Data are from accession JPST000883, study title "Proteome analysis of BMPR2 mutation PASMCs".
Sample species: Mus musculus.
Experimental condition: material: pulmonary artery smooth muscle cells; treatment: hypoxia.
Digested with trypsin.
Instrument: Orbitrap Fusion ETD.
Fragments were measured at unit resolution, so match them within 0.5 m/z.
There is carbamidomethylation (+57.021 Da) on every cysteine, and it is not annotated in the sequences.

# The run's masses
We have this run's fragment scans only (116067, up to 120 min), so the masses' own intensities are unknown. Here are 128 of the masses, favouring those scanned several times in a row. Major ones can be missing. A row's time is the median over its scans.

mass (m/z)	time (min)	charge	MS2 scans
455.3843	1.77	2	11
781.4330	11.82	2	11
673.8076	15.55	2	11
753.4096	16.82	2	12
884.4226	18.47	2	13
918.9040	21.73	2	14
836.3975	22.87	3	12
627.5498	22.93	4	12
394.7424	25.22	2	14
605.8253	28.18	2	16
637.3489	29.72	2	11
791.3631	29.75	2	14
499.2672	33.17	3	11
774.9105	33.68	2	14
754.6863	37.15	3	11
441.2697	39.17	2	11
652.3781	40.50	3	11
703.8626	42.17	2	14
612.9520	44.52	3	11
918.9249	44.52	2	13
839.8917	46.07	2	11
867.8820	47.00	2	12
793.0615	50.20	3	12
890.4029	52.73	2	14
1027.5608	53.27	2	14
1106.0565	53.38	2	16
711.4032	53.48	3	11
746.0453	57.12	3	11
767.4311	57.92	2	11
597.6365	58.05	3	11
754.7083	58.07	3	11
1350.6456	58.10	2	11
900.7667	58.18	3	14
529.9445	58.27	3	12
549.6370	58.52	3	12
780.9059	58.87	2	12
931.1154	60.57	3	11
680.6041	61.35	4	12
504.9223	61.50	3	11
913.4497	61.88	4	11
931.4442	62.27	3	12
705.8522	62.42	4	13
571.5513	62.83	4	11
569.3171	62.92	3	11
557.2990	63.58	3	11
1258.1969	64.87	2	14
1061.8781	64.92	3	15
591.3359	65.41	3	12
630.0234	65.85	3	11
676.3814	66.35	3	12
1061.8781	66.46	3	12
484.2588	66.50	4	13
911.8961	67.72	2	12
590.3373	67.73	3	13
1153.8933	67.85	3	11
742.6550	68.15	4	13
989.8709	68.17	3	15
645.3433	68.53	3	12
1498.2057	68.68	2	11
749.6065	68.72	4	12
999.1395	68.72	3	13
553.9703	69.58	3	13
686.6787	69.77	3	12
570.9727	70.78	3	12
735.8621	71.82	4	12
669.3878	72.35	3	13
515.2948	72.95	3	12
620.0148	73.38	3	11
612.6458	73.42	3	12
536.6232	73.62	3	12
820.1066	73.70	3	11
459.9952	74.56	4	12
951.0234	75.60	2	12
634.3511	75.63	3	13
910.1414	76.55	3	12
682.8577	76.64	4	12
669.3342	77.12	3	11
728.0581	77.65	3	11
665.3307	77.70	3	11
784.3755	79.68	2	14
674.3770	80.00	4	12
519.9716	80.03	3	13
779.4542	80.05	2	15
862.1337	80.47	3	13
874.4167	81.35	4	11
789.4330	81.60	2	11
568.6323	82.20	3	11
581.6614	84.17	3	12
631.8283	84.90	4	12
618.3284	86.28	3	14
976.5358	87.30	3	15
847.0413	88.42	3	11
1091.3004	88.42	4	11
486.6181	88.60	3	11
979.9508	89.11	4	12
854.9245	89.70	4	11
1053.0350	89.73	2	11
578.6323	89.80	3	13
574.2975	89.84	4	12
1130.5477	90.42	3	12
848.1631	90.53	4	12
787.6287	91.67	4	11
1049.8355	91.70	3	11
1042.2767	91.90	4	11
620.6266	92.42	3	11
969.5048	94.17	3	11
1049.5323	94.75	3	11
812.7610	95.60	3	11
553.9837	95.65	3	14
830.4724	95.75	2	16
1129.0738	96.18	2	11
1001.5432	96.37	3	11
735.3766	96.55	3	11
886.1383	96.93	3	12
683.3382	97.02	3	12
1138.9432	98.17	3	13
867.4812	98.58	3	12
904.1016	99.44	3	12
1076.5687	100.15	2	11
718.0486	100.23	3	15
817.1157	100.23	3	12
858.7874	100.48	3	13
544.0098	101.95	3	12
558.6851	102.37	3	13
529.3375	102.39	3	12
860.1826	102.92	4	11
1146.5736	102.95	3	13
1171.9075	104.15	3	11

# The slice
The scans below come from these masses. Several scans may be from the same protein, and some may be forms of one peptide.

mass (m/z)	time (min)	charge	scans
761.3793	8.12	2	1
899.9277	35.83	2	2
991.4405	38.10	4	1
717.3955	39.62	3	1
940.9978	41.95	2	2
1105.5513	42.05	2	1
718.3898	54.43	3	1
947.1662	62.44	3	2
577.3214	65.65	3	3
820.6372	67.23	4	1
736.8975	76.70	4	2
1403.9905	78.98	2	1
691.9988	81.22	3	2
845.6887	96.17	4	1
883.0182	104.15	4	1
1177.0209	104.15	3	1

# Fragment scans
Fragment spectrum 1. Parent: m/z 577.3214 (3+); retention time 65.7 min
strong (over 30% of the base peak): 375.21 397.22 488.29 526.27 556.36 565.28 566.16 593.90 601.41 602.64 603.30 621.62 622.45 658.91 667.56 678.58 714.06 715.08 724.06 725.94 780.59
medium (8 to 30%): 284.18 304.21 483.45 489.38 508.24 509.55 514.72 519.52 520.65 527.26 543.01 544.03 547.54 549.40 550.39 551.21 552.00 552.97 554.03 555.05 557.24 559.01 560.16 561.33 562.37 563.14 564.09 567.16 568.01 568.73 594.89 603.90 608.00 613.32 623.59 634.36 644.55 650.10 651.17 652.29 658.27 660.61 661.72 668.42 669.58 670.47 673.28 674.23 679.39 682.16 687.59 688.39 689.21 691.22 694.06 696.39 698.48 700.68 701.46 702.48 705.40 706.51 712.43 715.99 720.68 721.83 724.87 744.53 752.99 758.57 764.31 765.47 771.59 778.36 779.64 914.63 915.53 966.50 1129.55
Assignments:
304.21	y2 +ER
375.21	y3 +A
488.29	y4 +L
601.41	y5 +L
483.45	y8 2+ +NSY
602.64	y11 2+ +PAA
667.56	y12 2+ +E
724.06	y13 2+ +I
780.59	y14 2+ +L
284.18	b3 +GLL
397.22	b4 +I
526.27	b5 +E
966.50	b10
1129.55	b11 +Y
565.28	b11 2+
621.62	b12 2+ +L
678.58	b13 2+ +L
714.06	b14 2+ +A
556.36	b11-H2O 2+
489.38	y4 isotope
527.26	b5 isotope
Likeliest peptide: GLLIEPAANSYLLAER
Confidence in the match: 0.99
Runners-up: none
Protein: Protein-glutamine gamma-glutamyltransferase 2 (Tgm2, P21981)

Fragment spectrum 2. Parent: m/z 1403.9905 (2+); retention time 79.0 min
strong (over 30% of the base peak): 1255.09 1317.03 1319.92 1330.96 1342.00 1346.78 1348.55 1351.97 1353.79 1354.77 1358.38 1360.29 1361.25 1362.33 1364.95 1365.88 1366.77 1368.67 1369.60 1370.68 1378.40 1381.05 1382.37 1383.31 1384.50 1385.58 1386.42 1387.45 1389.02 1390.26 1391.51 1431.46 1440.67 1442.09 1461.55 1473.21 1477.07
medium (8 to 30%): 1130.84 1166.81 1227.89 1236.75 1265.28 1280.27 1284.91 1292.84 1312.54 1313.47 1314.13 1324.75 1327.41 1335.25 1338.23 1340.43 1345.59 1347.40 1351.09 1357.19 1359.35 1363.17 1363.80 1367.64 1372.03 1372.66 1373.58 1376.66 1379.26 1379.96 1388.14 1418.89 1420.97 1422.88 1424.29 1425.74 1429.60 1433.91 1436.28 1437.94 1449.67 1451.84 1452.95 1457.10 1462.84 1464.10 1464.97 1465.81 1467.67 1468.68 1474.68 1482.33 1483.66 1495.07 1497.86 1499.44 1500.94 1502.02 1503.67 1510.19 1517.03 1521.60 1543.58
Assignments: no ion series assigned
Likeliest peptide: not identified

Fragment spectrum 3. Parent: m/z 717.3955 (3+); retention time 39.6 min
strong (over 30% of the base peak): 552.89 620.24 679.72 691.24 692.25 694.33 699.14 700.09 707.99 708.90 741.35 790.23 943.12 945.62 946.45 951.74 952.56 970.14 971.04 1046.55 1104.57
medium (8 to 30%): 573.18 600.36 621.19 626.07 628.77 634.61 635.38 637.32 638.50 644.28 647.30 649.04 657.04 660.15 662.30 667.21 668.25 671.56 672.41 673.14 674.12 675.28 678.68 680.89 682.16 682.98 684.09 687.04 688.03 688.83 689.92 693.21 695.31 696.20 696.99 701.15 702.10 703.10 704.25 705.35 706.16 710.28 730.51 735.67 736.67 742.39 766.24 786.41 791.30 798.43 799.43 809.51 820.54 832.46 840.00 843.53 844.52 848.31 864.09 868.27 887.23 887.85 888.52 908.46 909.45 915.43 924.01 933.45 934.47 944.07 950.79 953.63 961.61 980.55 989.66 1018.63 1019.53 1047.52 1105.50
Assignments:
573.18	y6
710.28	y7 +H
809.51	y8 +V
908.46	y9 +V
1104.57	y11 +PV
552.89	y11 2+
660.15	y13 2+ +TL
832.46	b7
933.45	b8 +T
1046.55	b9 +L
671.56	b12 2+ +PVV
909.45	y9 isotope
934.47	b8 isotope
1047.52	b9 isotope
1105.50	y11 isotope
Likeliest peptide: IRNVAYDTLPVVVHGNGPTK
Confidence in the match: 0.99
Runners-up: none
Protein: Multifunctional procollagen lysine hydroxylase and glycosyltransferase LH3 (Plod3, Q9R0E1)

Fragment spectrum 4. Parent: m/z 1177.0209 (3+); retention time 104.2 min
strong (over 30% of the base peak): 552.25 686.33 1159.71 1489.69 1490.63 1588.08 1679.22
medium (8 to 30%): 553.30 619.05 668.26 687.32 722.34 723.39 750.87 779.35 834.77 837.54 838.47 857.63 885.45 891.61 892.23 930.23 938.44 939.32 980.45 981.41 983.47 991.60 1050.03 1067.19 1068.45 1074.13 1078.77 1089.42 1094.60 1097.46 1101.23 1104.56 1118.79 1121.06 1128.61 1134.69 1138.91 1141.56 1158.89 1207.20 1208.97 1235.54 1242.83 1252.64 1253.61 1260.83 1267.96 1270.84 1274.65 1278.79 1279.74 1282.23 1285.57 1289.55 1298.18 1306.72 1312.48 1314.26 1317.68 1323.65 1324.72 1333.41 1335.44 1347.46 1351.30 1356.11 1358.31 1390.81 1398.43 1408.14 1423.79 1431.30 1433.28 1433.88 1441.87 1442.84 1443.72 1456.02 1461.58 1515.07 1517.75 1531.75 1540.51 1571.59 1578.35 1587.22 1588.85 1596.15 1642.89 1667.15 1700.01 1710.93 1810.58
Assignments:
552.25	y4
722.34	y6 +GI
837.54	y7 +D
938.44	y8 +T
1252.64	y11 +NSL
1323.65	y12 +A
1274.65	y24 2+
1094.60	b11
1278.79	b13 +AI
1441.87	b14 +Y
1710.93	b17 +GLV
1489.69	b30 2+
1235.54	y11-NH3
1423.79	b14-H2O or b29-H2O 2+
553.30	y4 isotope
723.39	y6 isotope
838.47	y7 isotope
939.32	y8 isotope
1253.61	y11 isotope
1324.72	y12 isotope
1442.84	b14 isotope
Likeliest peptide: SIIPVVMAGIIAIYGLVVAVLIANSLTDGITLYR
Confidence in the match: 0.90
Runners-up: none
Protein: V-type proton ATPase 16 kDa proteolipid subunit c (Atp6v0c, P63082)

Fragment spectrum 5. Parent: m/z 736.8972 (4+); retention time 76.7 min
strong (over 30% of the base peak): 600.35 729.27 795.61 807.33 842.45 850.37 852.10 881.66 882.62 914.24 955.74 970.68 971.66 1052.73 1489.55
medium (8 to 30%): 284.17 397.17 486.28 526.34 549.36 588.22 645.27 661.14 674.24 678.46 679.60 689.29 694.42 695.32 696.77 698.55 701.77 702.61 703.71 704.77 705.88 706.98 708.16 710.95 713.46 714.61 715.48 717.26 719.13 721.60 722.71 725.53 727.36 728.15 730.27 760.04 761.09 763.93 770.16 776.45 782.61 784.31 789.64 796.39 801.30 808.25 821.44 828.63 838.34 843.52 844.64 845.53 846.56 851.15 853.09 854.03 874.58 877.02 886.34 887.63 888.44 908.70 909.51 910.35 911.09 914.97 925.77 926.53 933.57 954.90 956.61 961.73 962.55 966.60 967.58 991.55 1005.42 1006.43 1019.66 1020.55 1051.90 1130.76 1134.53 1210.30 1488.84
Compared with scan 1, the neutral mass is about 1214.62 Da heavier. Recurring here: scan 1's b3, b4, b5, b10 and b13 2+. Moved by the same mass, divided by the ion's charge: scan 1's y11 2+ to 1210.30 (y21 2+ here).
Assignments:
486.28	y4
600.35	y5 +N
729.27	y6 +E
842.45	y7 +L
1005.42	y8 +Y
760.04	y12 2+
795.61	y13 2+ +A
852.10	y14 2+ +L
908.70	y15 2+ +L
1210.30	y21 2+
807.33	y21 3+
850.37	y22 3+ +E
284.17	b3 +GLL
397.17	b4 +I
526.34	b5 +E
694.42	b7 +PA
966.60	b10 +ANS
678.46	b13 2+ +YLL
914.24	b17 2+
970.68	b18 2+ +L
730.27	y6 isotope
843.52	y7 isotope
1006.43	y8 isotope
Likeliest peptide: GLLIEPAANSYLLAERDLYLENPEIK
Confidence in the match: 0.99
Runners-up: none
Protein: Protein-glutamine gamma-glutamyltransferase 2 (Tgm2, P21981)

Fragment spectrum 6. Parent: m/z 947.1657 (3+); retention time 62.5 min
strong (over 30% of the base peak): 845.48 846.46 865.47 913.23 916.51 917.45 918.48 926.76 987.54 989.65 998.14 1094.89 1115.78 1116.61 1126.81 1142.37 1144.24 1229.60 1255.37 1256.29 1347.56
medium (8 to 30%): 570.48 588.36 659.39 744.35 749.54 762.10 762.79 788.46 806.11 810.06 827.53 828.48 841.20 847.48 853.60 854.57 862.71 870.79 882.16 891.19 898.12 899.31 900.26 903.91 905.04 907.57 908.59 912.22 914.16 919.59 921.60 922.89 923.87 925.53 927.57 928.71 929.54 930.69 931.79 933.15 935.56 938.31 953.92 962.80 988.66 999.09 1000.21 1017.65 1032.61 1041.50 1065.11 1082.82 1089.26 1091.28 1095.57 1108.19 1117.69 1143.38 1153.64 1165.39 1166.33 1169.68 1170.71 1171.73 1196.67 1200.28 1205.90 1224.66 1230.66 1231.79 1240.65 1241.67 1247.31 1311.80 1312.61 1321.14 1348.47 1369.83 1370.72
Assignments:
588.36	y6
659.39	y7 +A
788.46	y8 +E
845.48	y9 +G
916.51	y10 +A
987.54	y11 +A
1115.78	y12 +Q
1229.60	y13 +N
1108.19	y22 2+
1200.28	y24 2+ +LA
1041.50	b10
1169.68	b11 +K
1240.65	b12 +A
749.54	b14 2+ +EQ
806.11	b15 2+ +I
998.14	b19 2+
1091.28	b21 2+ +GE
1126.81	b22 2+ +A
1255.37	b25 2+ +SAV
1347.56	b27 2+ +LA
1311.80	b26 2+ or y26-H2O 2+
846.46	y9 isotope
917.45	y10 isotope
988.66	y11 isotope
1116.61	y12 isotope
1230.66	y13 isotope
1241.67	b12 isotope
Likeliest peptide: QAQILASEAEKAEQINQAAGEASAVLAK
Confidence in the match: 0.98
Runners-up: none
Protein: Stomatin-like protein 2, mitochondrial (Stoml2, Q99JB2)

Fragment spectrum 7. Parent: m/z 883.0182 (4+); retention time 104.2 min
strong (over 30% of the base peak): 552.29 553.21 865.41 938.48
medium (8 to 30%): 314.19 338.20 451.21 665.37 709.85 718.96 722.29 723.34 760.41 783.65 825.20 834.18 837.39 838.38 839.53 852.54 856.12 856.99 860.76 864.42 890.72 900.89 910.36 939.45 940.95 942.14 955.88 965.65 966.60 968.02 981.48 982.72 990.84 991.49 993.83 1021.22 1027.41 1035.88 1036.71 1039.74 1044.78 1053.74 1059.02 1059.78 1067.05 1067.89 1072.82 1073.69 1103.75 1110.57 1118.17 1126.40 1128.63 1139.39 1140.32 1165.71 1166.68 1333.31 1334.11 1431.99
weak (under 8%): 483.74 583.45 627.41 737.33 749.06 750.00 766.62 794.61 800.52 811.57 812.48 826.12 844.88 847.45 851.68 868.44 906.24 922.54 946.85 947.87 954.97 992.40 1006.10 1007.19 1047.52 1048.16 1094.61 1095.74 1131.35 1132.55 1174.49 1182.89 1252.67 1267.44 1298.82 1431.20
The same neutral mass as scan 4, at another charge and at about the same time. The peaks in common include that scan's b11, y4, y6, y7, y8 and y11.
Assignments:
338.20	y2 +YR
451.21	y3 +L
552.29	y4 +T
665.37	y5 +I
722.29	y6 +G
837.39	y7 +D
938.48	y8 +T
1252.67	y11 +NSL
718.96	y13 2+ +IA
1044.78	y20 2+
1126.40	y21 2+ +Y
1182.89	y22 2+ +I
314.19	b3 +SII
811.57	b8
868.44	b9 +G
981.48	b10 +I
1094.61	b11 +I
1165.71	b12 +A
856.12	b17 2+
940.95	b19 2+ +VA
990.84	b20 2+ +V
1103.75	b22 2+ +LI
1139.39	b23 2+ +A
1007.19	y19-H2O 2+
553.21	y4 isotope
723.34	y6 isotope
939.45	y8 isotope
1166.68	b12 isotope
Likeliest peptide: SIIPVVMAGIIAIYGLVVAVLIANSLTDGITLYR
Confidence in the match: 0.99
Runners-up: none
Protein: V-type proton ATPase 16 kDa proteolipid subunit c (Atp6v0c, P63082)

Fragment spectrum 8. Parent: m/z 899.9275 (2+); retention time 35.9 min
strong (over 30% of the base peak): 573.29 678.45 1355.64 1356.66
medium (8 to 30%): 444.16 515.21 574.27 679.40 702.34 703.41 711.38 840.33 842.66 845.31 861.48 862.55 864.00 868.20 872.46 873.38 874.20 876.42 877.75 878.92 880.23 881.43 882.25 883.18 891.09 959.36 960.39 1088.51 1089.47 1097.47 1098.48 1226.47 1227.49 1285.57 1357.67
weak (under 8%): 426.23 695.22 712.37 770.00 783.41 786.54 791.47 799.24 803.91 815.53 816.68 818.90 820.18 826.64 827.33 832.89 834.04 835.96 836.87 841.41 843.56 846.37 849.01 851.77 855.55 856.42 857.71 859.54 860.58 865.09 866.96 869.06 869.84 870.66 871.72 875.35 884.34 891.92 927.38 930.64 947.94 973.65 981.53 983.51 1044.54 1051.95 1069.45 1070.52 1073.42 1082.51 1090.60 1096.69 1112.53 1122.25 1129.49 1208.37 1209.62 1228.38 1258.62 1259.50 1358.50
Assignments:
573.29	y5
702.34	y6 +E
815.53	y7 +L
872.46	y8 +G
959.36	y9 +S
1088.51	y10 +E
1258.62	y12 +GI
1355.64	y13 +P
678.45	y13 2+
444.16	b5
711.38	b8 +PGI
840.33	b9 +E
927.38	b10 +S
1097.47	b12 +GL
1226.47	b13 +E
1070.52	y10-H2O
426.23	b5-H2O
1069.45	a12
891.09	precursor-H2O 2+
574.27	y5 isotope
703.41	y6 isotope
712.37	b8 isotope
841.41	b9 isotope
873.38	y8 isotope
960.39	y9 isotope
1089.47	y10 isotope
1227.49	b13 isotope
Likeliest peptide: GAEGEPGIESGLEPTEAR
Confidence in the match: 0.99
Runners-up: none
Protein: Next to BRCA1 gene 1 protein (Nbr1, P97432)

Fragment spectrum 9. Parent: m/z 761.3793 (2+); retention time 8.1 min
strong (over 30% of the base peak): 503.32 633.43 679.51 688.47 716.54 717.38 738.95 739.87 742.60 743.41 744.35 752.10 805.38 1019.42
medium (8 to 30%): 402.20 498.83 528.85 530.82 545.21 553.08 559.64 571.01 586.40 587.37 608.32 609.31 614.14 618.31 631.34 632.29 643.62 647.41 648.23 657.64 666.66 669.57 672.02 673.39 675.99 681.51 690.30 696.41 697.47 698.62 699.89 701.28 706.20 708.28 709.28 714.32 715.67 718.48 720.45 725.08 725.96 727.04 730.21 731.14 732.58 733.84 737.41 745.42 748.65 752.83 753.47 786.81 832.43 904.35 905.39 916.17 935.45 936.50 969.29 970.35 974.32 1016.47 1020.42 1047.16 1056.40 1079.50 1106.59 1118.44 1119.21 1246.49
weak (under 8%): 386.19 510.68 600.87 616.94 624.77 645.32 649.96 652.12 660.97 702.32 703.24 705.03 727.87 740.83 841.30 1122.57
Assignments:
503.32	y4
618.31	y5 +D
717.38	y6 +V
832.43	y7 +D
1106.59	y9 +HH
690.30	b6
805.38	b7 +D
904.35	b8 +V
1019.42	b9 +D
1118.44	b10 +V
1246.49	b11 +K
688.47	b12 2+ +E
386.19	y3-H2O
624.77	y10-H2O 2+
752.10	precursor-H2O 2+
718.48	y6 isotope
1020.42	b9 isotope
Likeliest peptide: ALACHHDVDVKEK
Confidence in the match: 0.99
Runners-up: none
Protein: Armadillo repeat-containing protein 10 (Armc10, Q9D0L7)

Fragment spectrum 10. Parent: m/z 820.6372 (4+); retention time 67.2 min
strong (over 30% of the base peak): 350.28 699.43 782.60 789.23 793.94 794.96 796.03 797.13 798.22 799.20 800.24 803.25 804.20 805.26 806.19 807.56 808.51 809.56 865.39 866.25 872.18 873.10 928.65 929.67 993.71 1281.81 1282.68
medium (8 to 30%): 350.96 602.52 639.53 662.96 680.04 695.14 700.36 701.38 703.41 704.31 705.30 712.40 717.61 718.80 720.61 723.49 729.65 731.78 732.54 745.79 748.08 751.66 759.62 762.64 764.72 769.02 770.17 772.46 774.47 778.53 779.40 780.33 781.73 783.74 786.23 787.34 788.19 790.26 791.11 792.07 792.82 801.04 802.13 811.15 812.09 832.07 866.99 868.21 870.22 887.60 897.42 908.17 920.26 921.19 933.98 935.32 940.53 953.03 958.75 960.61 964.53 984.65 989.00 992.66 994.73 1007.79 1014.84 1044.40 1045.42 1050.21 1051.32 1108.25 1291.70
Assignments:
699.43	y6
350.28	y6 2+
872.18	y14 2+
928.65	y15 2+ +L
992.66	y16 2+ +Q
1050.21	y17 2+ +D
712.40	b11 2+
769.02	b12 2+ +L
602.52	y5 or y10 2+
700.36	y6 isotope
Likeliest peptide: QWNYKDDDDDQLFYTQLYLDPGLREK via the M+1 peak
Confidence in the match: 0.80
Runners-up: none
Protein: Multifunctional procollagen lysine hydroxylase and glycosyltransferase LH3 (Plod3, Q9R0E1), if the peptide is right

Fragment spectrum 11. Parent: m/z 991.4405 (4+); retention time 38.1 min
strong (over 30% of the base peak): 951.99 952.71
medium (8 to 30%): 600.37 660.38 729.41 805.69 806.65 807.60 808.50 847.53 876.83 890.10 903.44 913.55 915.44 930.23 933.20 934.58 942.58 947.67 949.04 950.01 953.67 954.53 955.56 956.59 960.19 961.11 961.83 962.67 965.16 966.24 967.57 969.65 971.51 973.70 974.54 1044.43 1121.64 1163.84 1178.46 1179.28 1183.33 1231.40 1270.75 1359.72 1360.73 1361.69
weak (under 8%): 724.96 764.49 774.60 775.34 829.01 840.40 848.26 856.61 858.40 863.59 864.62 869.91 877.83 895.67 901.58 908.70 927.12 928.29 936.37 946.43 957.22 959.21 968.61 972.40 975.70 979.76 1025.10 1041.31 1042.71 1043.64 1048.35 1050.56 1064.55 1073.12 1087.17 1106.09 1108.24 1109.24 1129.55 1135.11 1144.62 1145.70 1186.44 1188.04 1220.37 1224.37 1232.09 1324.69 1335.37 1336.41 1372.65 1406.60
Assignments:
660.38	y12 2+
1270.75	y24 2+
1220.37	b12
1335.37	b13 +D
1336.41	b13 isotope
Likeliest peptide: SAPCGQCESSGVDSPGVDSPATMHEVPPAPDDIRGEPR via the M+1 peak
Confidence in the match: 0.40
Runners-up: none
Protein: Next to BRCA1 gene 1 protein (Nbr1, P97432), if the peptide is right

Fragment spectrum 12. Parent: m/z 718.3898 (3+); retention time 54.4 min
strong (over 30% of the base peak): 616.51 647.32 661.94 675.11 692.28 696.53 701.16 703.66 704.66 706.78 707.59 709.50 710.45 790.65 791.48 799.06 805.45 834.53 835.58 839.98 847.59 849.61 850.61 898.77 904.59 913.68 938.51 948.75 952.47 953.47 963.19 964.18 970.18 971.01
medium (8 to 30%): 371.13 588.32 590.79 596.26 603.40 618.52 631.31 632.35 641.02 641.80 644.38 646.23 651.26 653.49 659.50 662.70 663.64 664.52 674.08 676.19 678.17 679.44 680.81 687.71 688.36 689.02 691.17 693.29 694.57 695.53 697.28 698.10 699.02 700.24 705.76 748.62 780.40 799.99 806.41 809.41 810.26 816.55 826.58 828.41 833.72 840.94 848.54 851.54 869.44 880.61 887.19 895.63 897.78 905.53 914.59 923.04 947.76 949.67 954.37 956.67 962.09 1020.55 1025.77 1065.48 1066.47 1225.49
Assignments: no ion series assigned
Likeliest peptide: unassigned

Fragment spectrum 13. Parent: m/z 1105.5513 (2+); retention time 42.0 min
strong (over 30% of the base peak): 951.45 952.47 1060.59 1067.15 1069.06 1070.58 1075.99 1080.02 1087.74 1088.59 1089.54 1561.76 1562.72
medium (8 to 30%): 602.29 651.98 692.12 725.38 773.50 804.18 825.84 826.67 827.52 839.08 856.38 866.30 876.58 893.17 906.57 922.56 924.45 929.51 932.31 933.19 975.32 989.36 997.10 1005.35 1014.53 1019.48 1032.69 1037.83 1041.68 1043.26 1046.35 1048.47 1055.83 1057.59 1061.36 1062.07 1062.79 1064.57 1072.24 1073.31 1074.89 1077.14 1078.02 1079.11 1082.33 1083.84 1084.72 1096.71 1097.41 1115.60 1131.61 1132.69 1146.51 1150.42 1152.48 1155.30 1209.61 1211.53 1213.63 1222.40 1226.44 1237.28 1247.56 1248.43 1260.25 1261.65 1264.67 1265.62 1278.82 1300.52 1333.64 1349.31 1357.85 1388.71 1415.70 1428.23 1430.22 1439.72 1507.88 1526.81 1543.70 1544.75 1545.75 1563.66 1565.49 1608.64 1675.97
Assignments:
602.29	y5
951.45	y8 +PHD
1150.42	y10 +AK
1264.67	y11 +N
1561.76	y14 +PAE
1060.59	b9
1131.61	b10 +A
1608.64	b14
1096.71	precursor-H2O 2+
952.47	y8 isotope
1265.62	y11 isotope
1562.72	y14 isotope
Likeliest peptide: CVFELPAENAKPHDVEINK
Confidence in the match: 0.90
Runners-up: none
Protein: Vesicle-associated membrane protein-associated protein B (Vapb, Q9QY76)

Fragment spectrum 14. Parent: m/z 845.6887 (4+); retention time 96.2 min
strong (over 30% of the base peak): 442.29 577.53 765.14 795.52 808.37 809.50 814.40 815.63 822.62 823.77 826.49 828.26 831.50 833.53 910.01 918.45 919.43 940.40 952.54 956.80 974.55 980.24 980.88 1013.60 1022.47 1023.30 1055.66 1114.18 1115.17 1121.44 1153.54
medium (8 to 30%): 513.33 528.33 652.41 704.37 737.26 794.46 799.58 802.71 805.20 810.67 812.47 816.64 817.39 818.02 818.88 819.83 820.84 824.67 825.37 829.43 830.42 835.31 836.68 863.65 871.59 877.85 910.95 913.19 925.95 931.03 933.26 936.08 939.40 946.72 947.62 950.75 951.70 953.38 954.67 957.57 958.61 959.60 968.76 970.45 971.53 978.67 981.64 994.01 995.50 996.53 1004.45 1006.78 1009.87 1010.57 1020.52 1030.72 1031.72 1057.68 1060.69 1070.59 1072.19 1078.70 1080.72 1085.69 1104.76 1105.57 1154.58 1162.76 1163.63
Assignments:
652.41	y6
808.37	y8 +GV
939.40	y9 +M
1010.57	y10 +A
814.40	y16 2+
1013.60	y20 2+
1070.59	y21 2+ +N
1114.18	y22 2+ +S
1162.76	y23 2+ +P
1055.66	b10
970.45	b19 2+
1085.69	b21 2+ +MV
1121.44	b22 2+ +A
809.50	y8 isotope
Likeliest peptide: LAKDSNTVLLPSNPSDVTSMVAQAMGVYGALTK via the M+1 peak
Confidence in the match: 0.90
Runners-up: none
Protein: Stomatin-like protein 2, mitochondrial (Stoml2, Q99JB2)

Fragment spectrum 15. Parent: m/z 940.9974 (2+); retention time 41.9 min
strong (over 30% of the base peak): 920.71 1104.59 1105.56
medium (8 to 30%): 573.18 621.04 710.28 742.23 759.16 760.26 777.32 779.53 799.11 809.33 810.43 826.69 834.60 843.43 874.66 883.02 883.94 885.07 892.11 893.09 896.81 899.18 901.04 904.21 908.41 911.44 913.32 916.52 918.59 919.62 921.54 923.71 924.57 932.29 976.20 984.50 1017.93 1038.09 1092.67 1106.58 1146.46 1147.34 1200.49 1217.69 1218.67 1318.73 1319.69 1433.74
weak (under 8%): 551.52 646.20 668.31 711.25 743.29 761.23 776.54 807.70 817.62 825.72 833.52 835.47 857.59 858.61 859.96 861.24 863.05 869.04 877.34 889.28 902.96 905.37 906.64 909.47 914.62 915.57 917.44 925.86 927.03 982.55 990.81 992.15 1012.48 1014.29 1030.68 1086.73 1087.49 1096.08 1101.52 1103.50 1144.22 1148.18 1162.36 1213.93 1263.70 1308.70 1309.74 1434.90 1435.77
Relative to scan 3, the neutral mass is about 269.18 Da lighter. Shared peaks include that scan's y6, y7, y8, y9 and y11. Moved by the same mass: that scan's b9 to 777.32 (b7 here).
Assignments:
573.18	y6
710.28	y7 +H
809.33	y8 +V
908.41	y9 +V
1104.59	y11 +PV
1217.69	y12 +L
1318.73	y13 +T
1433.74	y14 +D
799.11	y15 2+ +Y
834.60	y16 2+ +A
777.32	b7
1308.70	b12
646.20	b6-H2O
711.25	y7 isotope
810.43	y8 isotope
909.47	y9 isotope
1105.56	y11 isotope
1309.74	b12 isotope
1434.90	y14 isotope
Likeliest peptide: NVAYDTLPVVVHGNGPTK
Confidence in the match: 0.99
Runners-up: none
Protein: Multifunctional procollagen lysine hydroxylase and glycosyltransferase LH3 (Plod3, Q9R0E1)

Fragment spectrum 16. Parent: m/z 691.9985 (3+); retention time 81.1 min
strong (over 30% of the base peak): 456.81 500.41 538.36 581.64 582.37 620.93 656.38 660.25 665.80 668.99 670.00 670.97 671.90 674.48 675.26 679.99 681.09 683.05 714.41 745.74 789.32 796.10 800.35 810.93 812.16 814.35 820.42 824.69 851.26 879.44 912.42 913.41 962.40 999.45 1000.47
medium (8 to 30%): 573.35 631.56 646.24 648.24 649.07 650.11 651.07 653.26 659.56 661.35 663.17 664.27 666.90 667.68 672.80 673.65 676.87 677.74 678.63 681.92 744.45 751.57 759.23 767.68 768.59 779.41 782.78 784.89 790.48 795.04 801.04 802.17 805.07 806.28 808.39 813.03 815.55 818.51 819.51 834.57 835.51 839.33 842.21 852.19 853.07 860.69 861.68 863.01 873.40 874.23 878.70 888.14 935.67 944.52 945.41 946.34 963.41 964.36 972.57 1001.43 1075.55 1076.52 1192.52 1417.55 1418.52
Assignments:
912.42	y7
999.45	y8 +S
500.41	y8 2+
620.93	y11 2+ +GAL
888.14	y15 2+
648.24	b5
834.57	b6 +W
962.40	b8 +GA
1075.55	b9 +L
538.36	b9 2+
581.64	b10 2+ +S
873.40	b7-H2O
913.41	y7 isotope
1000.47	y8 isotope
Likeliest peptide: LWSNFWGALSPNEYYAR
Confidence in the match: 0.90
Runners-up: none
Protein: Multifunctional procollagen lysine hydroxylase and glycosyltransferase LH3 (Plod3, Q9R0E1)

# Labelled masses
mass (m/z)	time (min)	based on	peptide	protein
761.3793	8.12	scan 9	ALACHHDVDVKEK	Armc10
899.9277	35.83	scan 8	GAEGEPGIESGLEPTEAR	Nbr1
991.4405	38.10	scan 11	SAPCGQCESSGVDSPGVDSPATMHEVPPAPDDIRGEPR via the M+1 peak (only a guess)	Nbr1, if the peptide is right
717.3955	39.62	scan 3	IRNVAYDTLPVVVHGNGPTK	Plod3
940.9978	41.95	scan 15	NVAYDTLPVVVHGNGPTK	Plod3
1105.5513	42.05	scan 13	CVFELPAENAKPHDVEINK	Vapb
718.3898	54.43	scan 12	no label	-
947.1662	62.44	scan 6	QAQILASEAEKAEQINQAAGEASAVLAK	Stoml2
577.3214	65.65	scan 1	GLLIEPAANSYLLAER	Tgm2
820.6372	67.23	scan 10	QWNYKDDDDDQLFYTQLYLDPGLREK via the M+1 peak (uncertain)	Plod3, if the peptide is right
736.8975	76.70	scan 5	GLLIEPAANSYLLAERDLYLENPEIK	Tgm2
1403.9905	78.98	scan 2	no label	-
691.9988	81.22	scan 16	LWSNFWGALSPNEYYAR	Plod3
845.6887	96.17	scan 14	LAKDSNTVLLPSNPSDVTSMVAQAMGVYGALTK via the M+1 peak	Stoml2
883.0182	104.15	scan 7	SIIPVVMAGIIAIYGLVVAVLIANSLTDGITLYR	Atp6v0c
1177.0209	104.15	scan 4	SIIPVVMAGIIAIYGLVVAVLIANSLTDGITLYR	Atp6v0c

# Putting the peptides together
- Scans 1 and 5: 2 peptides of Protein-glutamine gamma-glutamyltransferase 2 (Tgm2, P21981). These scans cover residues 564-589 of its 686 residues.
- Scans 3, 15 and 16: 3 peptides of Multifunctional procollagen lysine hydroxylase and glycosyltransferase LH3 (Plod3, Q9R0E1). These scans cover residues 243-262 and 427-443 of its 741 residues. Scan 10 may belong here too.
- Scans 6 and 14: 2 peptides of Stomatin-like protein 2, mitochondrial (Stoml2, Q99JB2). These scans cover residues 223-250 and 289-321 of its 353 residues.